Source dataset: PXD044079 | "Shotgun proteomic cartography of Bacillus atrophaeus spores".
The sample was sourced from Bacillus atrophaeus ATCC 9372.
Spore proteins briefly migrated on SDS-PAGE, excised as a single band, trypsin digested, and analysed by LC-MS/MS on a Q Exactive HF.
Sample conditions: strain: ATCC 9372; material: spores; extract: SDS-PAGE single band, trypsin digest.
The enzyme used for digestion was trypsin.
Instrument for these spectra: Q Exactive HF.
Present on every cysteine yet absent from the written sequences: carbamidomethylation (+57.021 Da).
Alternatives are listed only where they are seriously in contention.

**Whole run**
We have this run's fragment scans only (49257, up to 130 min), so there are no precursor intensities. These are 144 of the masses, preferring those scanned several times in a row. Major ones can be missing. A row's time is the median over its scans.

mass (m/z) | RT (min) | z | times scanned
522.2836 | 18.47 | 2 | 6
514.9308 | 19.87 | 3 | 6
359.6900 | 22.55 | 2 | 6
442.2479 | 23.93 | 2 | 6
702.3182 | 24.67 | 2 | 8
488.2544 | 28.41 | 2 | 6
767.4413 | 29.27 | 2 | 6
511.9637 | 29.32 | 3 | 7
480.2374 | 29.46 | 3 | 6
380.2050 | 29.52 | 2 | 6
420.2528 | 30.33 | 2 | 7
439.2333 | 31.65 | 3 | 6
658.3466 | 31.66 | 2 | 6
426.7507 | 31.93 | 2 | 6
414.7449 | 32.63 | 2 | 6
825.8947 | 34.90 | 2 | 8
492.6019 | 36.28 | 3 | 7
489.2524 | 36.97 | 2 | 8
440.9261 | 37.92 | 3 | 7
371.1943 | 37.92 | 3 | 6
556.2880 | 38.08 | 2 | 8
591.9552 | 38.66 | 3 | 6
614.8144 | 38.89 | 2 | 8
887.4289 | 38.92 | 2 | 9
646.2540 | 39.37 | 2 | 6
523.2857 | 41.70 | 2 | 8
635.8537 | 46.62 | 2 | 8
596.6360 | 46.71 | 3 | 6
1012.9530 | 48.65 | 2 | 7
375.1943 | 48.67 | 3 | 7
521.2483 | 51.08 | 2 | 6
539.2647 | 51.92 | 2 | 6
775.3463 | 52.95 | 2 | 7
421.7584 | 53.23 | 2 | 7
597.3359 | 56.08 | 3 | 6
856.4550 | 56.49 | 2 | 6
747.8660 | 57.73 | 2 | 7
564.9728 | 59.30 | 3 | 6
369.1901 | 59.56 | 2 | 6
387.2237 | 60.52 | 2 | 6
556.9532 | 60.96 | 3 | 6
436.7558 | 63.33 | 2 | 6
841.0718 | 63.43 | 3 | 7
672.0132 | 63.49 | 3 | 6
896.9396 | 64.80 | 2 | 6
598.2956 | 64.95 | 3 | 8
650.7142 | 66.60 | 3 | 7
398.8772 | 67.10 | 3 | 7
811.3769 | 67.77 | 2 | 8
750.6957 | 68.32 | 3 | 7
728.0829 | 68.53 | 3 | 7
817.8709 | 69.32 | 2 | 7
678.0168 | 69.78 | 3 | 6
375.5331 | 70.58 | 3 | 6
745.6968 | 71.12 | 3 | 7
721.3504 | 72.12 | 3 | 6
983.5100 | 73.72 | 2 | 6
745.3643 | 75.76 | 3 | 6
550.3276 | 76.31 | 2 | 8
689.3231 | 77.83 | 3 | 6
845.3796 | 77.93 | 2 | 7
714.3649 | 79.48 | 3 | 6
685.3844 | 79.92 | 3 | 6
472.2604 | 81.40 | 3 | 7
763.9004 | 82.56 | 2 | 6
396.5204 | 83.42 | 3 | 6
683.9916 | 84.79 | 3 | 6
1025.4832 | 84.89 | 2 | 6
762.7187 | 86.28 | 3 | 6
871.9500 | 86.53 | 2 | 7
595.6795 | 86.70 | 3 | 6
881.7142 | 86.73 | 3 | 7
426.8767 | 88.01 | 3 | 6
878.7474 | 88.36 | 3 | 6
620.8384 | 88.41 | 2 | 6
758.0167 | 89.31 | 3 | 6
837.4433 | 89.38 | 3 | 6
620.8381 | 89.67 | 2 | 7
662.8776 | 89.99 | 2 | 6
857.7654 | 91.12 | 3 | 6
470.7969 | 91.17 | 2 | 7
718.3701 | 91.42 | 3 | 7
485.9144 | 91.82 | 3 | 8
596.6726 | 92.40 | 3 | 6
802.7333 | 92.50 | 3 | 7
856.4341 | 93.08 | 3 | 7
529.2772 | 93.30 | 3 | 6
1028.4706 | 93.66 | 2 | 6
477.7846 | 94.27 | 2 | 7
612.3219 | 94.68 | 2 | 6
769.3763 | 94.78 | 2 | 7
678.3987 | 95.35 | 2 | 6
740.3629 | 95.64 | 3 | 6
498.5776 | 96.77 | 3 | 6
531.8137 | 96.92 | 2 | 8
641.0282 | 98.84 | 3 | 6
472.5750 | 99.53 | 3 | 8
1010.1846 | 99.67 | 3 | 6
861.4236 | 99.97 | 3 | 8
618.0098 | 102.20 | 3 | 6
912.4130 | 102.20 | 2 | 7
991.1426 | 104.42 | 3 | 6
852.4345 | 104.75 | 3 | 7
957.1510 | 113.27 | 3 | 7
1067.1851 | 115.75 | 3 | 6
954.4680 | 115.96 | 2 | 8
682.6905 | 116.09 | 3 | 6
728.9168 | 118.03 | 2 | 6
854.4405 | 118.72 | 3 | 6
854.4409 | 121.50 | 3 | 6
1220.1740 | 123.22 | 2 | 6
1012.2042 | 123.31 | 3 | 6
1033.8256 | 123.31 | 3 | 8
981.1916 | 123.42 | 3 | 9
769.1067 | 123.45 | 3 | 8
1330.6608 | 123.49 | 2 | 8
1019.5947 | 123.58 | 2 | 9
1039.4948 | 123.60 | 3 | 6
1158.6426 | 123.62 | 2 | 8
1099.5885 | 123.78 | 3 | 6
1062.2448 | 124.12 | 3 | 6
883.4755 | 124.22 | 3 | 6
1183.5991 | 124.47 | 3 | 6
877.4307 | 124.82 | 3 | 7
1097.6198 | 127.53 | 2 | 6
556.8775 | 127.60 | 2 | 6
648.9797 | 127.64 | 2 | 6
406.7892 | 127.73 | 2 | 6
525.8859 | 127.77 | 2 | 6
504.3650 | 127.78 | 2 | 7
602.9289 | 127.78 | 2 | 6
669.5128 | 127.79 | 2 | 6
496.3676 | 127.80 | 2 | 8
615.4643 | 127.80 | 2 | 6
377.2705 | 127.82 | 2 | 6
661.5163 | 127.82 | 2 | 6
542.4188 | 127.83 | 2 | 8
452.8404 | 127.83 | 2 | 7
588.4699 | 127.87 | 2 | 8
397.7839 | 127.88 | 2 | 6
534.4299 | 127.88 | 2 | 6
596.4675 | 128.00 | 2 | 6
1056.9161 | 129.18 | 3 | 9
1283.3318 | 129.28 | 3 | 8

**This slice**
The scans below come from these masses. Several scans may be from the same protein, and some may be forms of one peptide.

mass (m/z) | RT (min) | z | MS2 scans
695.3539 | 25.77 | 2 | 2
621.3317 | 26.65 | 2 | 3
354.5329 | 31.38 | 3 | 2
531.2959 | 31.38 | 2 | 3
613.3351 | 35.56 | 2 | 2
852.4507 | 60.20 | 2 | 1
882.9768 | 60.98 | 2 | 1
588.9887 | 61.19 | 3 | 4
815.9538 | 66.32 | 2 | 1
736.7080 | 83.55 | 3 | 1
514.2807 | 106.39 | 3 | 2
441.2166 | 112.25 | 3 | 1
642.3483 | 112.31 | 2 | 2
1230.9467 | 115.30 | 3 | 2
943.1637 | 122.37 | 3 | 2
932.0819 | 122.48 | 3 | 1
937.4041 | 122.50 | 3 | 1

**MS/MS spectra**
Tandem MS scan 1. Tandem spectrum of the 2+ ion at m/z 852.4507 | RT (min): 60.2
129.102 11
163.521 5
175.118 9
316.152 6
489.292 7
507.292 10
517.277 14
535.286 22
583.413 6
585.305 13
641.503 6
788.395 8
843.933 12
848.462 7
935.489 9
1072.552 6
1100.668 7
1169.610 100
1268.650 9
Interpreted peaks:
y1 175.12
y8 848.46
y9 935.49
y10 1072.55
y11 1169.61
y11 2+ 585.31
y12 1268.65
y15 2+ 788.40
b5 535.29
b5-H2O 517.28
a5 507.29
p-NH3 2+ 843.93
Suggested sequence: KYGSVPHSGFGLGLER 90%
Source protein: Asparagine--tRNA ligase (asnC, A0ABN3Z9H5)

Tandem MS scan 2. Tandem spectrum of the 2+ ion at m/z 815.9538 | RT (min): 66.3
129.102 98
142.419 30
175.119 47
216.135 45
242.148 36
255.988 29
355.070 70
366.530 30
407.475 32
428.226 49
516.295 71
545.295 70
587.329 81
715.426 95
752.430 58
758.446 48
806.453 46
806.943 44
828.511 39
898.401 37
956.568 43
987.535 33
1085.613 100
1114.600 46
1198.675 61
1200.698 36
Interpreted peaks:
y1 175.12
y4 516.30
y5 587.33
y6 715.43
y7 828.51
y8 956.57
y9 1085.61
b5 545.30
b10 1114.60
p-H2O 2+ 806.45
p-NH3 2+ 806.94
SK internal 216.14
QI internal 242.15
Suggested sequence: DTSKLEQIKAPFPR with an M+1 precursor 99%
Source protein: Asparagine--tRNA ligase (asnC, A0ABN3Z9H5)

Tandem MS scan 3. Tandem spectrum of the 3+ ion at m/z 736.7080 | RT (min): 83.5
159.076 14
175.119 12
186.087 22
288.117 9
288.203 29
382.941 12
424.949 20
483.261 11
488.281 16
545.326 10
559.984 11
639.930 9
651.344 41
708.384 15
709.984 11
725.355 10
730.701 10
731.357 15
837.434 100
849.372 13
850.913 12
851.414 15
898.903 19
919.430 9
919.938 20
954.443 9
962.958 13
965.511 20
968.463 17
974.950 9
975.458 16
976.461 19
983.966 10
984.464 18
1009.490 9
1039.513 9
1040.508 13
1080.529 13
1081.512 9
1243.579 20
Interpreted peaks:
y1 175.12
y2 288.20
y4 488.28
y5 651.34
y6 837.43
y7 965.51
y7 2+ 483.26
y14 2+ 850.91
y15 2+ 919.43
y16 2+ 983.97
b9 1009.49
b10 1080.53
b11 1243.58
y16-H2O 2+ 974.95
y16-NH3 2+ 975.46
y17-NH3 2+ 1039.51
p-H2O 3+ 730.70
y14 2+ isotope 851.41
y15 2+ isotope 919.94
y16 2+ isotope 984.46
Suggested sequence: LKEHGLESDAYKWYAELR 99%
Source protein: Asparagine--tRNA ligase (asnC, A0ABN3Z9H5)

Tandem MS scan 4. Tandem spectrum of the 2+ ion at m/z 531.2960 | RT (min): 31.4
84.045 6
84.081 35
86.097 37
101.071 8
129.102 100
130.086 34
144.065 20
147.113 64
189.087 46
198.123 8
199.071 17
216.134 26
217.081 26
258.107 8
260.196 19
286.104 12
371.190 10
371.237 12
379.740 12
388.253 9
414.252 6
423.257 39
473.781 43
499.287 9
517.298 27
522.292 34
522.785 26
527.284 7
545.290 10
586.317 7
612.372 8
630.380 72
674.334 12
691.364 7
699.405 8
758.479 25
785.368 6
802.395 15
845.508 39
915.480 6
Interpreted peaks:
y1 147.11
y2 260.20
y3 388.25
y4 517.30
y5 630.38
y6 758.48
y6 2+ 379.74
y7 845.51
y7 2+ 423.26
y8 2+ 473.78
b2 217.08
b5 545.29
b6 674.33
b7 802.40
b8 915.48
y1-H2O 129.10
y1-NH3 130.09
y4-H2O 499.29
y5-H2O 612.37
y7-H2O 2+ 414.25
b2-H2O 199.07
b3-H2O 286.10
b5-H2O 527.28
b7-NH3 785.37
a2 189.09
p-H2O 2+ 522.29
p-NH3 2+ 522.79
SK-H2O internal 198.12
SK internal 216.13
EQ internal 258.11
LEQ internal 371.19
Imm-E-H2O 84.05
Imm-K-NH3 84.08
Imm-L/I 86.10
Imm-Q 101.07
Suggested sequence: DTSKLEQIK 99%
Source protein: Asparagine--tRNA ligase (asnC, A0ABN3Z9H5)

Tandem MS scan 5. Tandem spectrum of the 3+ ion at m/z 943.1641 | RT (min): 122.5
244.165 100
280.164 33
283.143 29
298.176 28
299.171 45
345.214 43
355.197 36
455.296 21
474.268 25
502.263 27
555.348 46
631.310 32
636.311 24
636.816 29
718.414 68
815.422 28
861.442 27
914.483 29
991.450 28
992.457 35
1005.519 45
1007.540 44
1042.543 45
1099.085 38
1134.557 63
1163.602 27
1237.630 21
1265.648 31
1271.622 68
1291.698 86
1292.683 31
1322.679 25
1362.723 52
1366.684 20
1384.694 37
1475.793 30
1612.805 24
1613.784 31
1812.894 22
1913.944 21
Interpreted peaks:
y2 244.17
y3 345.21
y5 555.35
y6 718.41
y9 1005.52
y10 1134.56
y11 1271.62
y11 2+ 636.31
y12 1384.69
y14 1612.81
y16 1812.89
y17 1913.94
y19 2+ 1042.54
y20 2+ 1099.09
y21 2+ 1163.60
y23 2+ 1265.65
b3 298.18
b4 355.20
b5 502.26
b6 631.31
b8 815.42
b9 914.48
b24 2+ 1292.68
y12-H2O 1366.68
b3-H2O 280.16
a5 474.27
y11 2+ isotope 636.82
Suggested sequence: SPLGFELAVTSIEVIHEATDYPITPK 99%
Source protein: Asparagine--tRNA ligase (asnC, A0ABN3Z9H5)

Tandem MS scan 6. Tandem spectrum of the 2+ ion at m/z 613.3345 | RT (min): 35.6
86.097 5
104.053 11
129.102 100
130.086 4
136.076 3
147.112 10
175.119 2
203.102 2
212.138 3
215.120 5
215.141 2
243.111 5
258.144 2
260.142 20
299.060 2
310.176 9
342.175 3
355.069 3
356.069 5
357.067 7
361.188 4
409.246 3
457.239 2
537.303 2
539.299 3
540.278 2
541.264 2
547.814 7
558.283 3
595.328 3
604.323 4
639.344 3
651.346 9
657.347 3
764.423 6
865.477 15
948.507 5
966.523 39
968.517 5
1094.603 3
Interpreted peaks:
y1 147.11
y2 310.18
y3 409.25
y4 537.30
y5 651.35
y6 764.42
y7 865.48
y8 966.52
y9 1094.60
y9 2+ 547.81
b2 260.14
b3 361.19
b9 2+ 540.28
y1-H2O 129.10
y1-NH3 130.09
y8-H2O 948.51
y9-NH3 2+ 539.30
p-H2O 2+ 604.32
TT internal 203.10
TI internal 215.14
NQ internal 243.11
NQV internal 342.18
TINQ internal 457.24
Imm-L/I 86.10
Imm-M 104.05
Imm-Y 136.08
Suggested sequence: MKTTINQVYK 99%
Source protein: Asparagine--tRNA ligase (asnC, A0ABN3Z9H5)

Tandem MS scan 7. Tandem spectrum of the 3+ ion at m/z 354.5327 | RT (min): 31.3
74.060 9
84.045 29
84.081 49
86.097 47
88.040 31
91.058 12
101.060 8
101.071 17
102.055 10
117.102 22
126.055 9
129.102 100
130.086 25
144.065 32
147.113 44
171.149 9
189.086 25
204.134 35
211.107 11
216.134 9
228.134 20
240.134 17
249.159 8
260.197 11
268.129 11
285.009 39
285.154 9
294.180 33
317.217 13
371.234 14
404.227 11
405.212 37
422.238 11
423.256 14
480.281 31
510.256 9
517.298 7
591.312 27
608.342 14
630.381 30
Same neutral mass as scan 4, in a different charge state and at about the same time. Recurring here: that scan's y1, y2, y4, y5 and y7 2+.
Interpreted peaks:
y1 147.11
y1 2+ 74.06
y2 260.20
y4 517.30
y5 630.38
y7 2+ 423.26
y1-H2O 129.10
y1-NH3 130.09
a1 88.04
a2 189.09
Imm-E-H2O 84.05
Imm-K-NH3 84.08
Imm-L/I 86.10
Imm-Q 101.07
Imm-E 102.06
Suggested sequence: DTSKLEQIK 99%
Source protein: Asparagine--tRNA ligase (asnC, A0ABN3Z9H5)

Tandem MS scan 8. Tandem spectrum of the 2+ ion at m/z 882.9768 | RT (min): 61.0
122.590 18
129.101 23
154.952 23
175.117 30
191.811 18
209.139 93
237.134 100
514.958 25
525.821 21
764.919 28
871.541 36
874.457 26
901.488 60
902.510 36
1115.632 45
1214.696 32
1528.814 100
Interpreted peaks:
y1 175.12
y8 901.49
y10 1115.63
y11 1214.70
y14 1528.81
y14 2+ 764.92
b2 237.13
a2 209.14
p-NH3 2+ 874.46
Suggested sequence: HVGQEVTIGAWVANKR 90%
Source protein: Asparagine--tRNA ligase (asnC, A0ABN3Z9H5)

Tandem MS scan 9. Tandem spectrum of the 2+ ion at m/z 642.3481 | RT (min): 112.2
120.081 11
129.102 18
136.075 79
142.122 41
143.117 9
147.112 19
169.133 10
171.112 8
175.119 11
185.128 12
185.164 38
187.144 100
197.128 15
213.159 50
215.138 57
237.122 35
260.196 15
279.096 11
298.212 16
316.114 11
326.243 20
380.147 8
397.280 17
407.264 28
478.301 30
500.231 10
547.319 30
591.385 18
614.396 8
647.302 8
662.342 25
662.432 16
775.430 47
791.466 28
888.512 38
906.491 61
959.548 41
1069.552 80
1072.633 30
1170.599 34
Interpreted peaks:
y1 147.11
y2 260.20
y3 407.26
y4 478.30
y5 591.39
y7 791.47
y8 906.49
y9 1069.55
y10 1170.60
b2 215.14
y1-H2O 129.10
b2-H2O 197.13
a2 187.14
AL internal 185.13
YD internal 279.10
DEA internal 316.11
TYD internal 380.15
Imm-F 120.08
Imm-Y 136.08
Suggested sequence: ITYDEALAFLK 99%
Source protein: Asparagine--tRNA ligase (asnC, A0ABN3Z9H5)

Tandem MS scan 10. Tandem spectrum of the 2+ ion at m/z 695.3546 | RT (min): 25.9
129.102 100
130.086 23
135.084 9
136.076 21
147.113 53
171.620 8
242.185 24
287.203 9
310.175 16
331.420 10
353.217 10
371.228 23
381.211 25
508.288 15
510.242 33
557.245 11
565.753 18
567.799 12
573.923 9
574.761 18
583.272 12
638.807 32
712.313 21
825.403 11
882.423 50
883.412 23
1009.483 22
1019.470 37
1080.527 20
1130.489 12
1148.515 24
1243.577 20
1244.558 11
Compared with scan 3, this peptide measures about 818.41 Da lighter. The peaks in common include scan 3's b9, b10 and b11. Shifted by that mass, divided by the ion's charge: scan 3's y16 2+ to 574.76 (y10 2+ here).
Interpreted peaks:
y1 147.11
y2 310.18
y3 381.21
y5 583.27
y6 712.31
y7 825.40
y8 882.42
y9 1019.47
y9 2+ 510.24
y10 1148.52
y10 2+ 574.76
y11 2+ 638.81
b2 242.19
b3 371.23
b4 508.29
b9 1009.48
b10 1080.53
b11 1243.58
y1-H2O 129.10
y1-NH3 130.09
y10-H2O 1130.49
y10-H2O 2+ 565.75
b3-H2O 353.22
Imm-Y 136.08
Suggested sequence: LKEHGLESDAYK 99%
Source protein: Asparagine--tRNA ligase (asnC, A0ABN3Z9H5)

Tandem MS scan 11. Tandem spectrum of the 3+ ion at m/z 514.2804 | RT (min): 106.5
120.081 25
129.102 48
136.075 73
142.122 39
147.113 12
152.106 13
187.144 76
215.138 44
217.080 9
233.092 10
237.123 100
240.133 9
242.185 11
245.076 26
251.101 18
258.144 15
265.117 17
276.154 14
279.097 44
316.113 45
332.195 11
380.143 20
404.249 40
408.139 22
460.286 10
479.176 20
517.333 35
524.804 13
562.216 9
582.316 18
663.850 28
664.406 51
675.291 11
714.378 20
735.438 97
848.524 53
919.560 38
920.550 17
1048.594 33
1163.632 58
Against scan 9, this peptide measures about 257.14 Da heavier. Shared peaks include that scan's b2 and y1. Moved by the same mass: that scan's y2 to 517.33 (y4 here), y3 to 664.41 (y5 here), y4 to 735.44 (y6 here), y5 to 848.52 (y7 here), y7 to 1048.59 (y9 here).
Interpreted peaks:
y1 147.11
y2 276.15
y3 404.25
y4 517.33
y5 664.41
y6 735.44
y7 848.52
y8 919.56
y8 2+ 460.29
y9 1048.59
y9 2+ 524.80
y10 1163.63
y10 2+ 582.32
y11 2+ 663.85
y12 2+ 714.38
b2 215.14
y1-H2O 129.10
y2-H2O 258.14
b6-H2O 675.29
a2 187.14
DE-CO internal 217.08
TY-CO internal 237.12
LK internal 242.19
DE internal 245.08
YD-CO internal 251.10
TY internal 265.12
YD internal 279.10
DEA internal 316.11
LAF internal 332.20
TYD internal 380.14
YDE internal 408.14
YDEA internal 479.18
Imm-F 120.08
Imm-Y 136.08
Suggested sequence: ITYDEALAFLKEK 99%
Source protein: Asparagine--tRNA ligase (asnC, A0ABN3Z9H5)

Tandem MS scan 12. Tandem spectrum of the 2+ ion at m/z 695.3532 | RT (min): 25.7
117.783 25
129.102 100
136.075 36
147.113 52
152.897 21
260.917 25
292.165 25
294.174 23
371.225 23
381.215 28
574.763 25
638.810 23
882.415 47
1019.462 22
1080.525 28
The same precursor as scan 10 and at about the same time. The peaks in common include scan 10's b3, b10, y1, y3, y8, y9, y10 2+ and y11 2+.
Interpreted peaks:
y1 147.11
y3 381.22
y8 882.42
y9 1019.46
y10 2+ 574.76
y11 2+ 638.81
b3 371.23
b10 1080.53
y1-H2O 129.10
y2-H2O 292.17
Imm-Y 136.08
Suggested sequence: LKEHGLESDAYK 99%
Source protein: Asparagine--tRNA ligase (asnC, A0ABN3Z9H5)

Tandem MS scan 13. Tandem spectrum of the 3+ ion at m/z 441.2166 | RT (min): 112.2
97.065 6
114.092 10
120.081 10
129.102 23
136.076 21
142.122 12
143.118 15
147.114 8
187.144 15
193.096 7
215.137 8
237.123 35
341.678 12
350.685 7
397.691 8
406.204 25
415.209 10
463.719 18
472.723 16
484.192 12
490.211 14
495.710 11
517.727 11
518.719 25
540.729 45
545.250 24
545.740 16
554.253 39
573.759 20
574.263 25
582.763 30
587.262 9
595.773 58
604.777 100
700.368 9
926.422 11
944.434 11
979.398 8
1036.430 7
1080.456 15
Interpreted peaks: none made
Suggested sequence: unidentified

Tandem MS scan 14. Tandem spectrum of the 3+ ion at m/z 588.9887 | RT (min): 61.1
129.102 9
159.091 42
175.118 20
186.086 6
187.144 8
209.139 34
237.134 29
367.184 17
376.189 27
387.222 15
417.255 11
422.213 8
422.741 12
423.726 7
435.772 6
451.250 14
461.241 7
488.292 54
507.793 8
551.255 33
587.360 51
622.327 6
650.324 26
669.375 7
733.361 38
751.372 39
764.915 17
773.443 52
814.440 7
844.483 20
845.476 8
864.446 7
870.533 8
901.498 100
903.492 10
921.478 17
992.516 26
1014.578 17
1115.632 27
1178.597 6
The same neutral mass as scan 8, at another charge and at about the same time. The peaks in common include scan 8's b2, y1, y8, y10 and y14 2+.
Interpreted peaks:
y1 175.12
y3 417.26
y4 488.29
y5 587.36
y6 773.44
y6 2+ 387.22
y7 844.48
y7 2+ 422.74
y8 901.50
y8 2+ 451.25
y9 1014.58
y9 2+ 507.79
y10 1115.63
y14 2+ 764.92
y15 2+ 814.44
b2 237.13
b4 422.21
b5 551.26
b6 650.32
b7 751.37
b7 2+ 376.19
b8 864.45
b9 921.48
b9 2+ 461.24
b10 992.52
b11 1178.60
b7-H2O 733.36
b7-H2O 2+ 367.18
b8-H2O 2+ 423.73
a2 209.14
a6 622.33
GQ internal 186.09
Imm-W 159.09
Suggested sequence: HVGQEVTIGAWVANKR 99%
Source protein: Asparagine--tRNA ligase (asnC, A0ABN3Z9H5)

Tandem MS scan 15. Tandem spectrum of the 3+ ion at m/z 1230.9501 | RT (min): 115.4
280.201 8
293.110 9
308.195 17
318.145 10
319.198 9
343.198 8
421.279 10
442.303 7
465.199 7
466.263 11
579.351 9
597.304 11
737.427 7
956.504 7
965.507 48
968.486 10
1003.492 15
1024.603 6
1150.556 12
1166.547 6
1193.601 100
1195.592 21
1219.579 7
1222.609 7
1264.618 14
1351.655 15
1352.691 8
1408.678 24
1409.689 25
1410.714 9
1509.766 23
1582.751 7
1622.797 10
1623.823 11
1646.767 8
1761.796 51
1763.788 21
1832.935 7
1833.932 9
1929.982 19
Interpreted peaks:
y3 319.20
y4 466.26
y5 579.35
y11 1193.60
y11 2+ 597.30
y12 1264.62
y13 1351.66
y14 1408.68
y15 1509.77
y16 1622.80
y18 1832.94
y19 1929.98
y19 2+ 965.51
y26 2+ 1352.69
y27 2+ 1409.69
b4 465.20
b14 1646.77
b15 1761.80
y19-H2O 2+ 956.50
b3-H2O 318.15
YE internal 293.11
PPI internal 308.20
PPIL internal 421.28
y18 isotope 1833.93
Suggested sequence: ATYEFFNNEGFVKVDPPILTGSAPEGTTELFATK 90%
Source protein: Asparagine--tRNA ligase (asnC, A0ABN3Z9H5)

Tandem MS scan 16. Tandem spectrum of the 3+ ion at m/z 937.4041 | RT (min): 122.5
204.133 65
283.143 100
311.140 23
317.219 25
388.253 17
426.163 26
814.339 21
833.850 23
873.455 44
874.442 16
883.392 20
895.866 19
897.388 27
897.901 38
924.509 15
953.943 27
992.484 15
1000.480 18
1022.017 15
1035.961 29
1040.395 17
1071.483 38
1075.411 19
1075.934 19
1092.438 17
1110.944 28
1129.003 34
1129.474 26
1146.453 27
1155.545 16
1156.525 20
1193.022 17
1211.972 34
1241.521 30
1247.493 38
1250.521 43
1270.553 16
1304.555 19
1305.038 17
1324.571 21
Interpreted peaks: none made
Suggested sequence: no confident match

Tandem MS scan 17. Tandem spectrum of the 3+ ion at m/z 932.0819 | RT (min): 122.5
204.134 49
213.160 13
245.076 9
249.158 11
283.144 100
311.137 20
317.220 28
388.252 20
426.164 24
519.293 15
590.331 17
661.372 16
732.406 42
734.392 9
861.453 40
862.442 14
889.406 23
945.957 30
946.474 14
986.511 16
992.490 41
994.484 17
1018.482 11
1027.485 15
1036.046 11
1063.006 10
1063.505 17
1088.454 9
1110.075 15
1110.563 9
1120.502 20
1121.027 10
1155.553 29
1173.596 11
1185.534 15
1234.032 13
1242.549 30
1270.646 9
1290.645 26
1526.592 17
Interpreted peaks: none made
Suggested sequence: no confident match

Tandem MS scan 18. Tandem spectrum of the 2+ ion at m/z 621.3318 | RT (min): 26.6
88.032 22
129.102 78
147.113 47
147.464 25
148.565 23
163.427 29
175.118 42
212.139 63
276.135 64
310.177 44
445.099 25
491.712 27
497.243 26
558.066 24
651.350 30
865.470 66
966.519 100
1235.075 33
Compared with scan 6, this peptide measures about 15.99 Da heavier. The peaks in common include that scan's y1, y2, y5, y7 and y8. Moved by the same mass: scan 6's b2 to 276.14.
Interpreted peaks:
y1 147.11
y2 310.18
y5 651.35
y7 865.47
y8 966.52
b2 276.14
y1-H2O 129.10
b2-CH4SO 212.14
Suggested sequence: M[+15.9949]KTTINQVYK 99%
Source protein: Asparagine--tRNA ligase (asnC, A0ABN3Z9H5)

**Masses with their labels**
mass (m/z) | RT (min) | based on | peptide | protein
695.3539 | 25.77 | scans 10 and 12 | LKEHGLESDAYK | asnC
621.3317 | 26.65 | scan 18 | M[+15.9949]KTTINQVYK | asnC
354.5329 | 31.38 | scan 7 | DTSKLEQIK | asnC
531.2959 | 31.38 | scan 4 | DTSKLEQIK | asnC
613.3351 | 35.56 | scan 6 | MKTTINQVYK | asnC
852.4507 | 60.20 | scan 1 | KYGSVPHSGFGLGLER | asnC
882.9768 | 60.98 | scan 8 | HVGQEVTIGAWVANKR | asnC
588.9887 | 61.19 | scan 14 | HVGQEVTIGAWVANKR | asnC
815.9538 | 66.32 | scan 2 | DTSKLEQIKAPFPR with an M+1 precursor | asnC
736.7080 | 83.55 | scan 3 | LKEHGLESDAYKWYAELR | asnC
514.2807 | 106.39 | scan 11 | ITYDEALAFLKEK | asnC
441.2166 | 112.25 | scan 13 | no label | -
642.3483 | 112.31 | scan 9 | ITYDEALAFLK | asnC
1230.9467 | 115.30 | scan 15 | ATYEFFNNEGFVKVDPPILTGSAPEGTTELFATK | asnC
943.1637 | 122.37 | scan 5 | SPLGFELAVTSIEVIHEATDYPITPK | asnC
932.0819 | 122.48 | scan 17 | no label | -
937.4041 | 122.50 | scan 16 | no label | -

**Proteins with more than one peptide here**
- Scans 1, 2, 3, 4, 5, 6, 7, 8, 9, 10, 11, 12, 14, 15 and 18: 11 peptides of Asparagine--tRNA ligase (asnC, A0ABN3Z9H5). These scans cover residues 1-26, 81-106, 139-172, 263-289 and 371-404 of its 430 residues.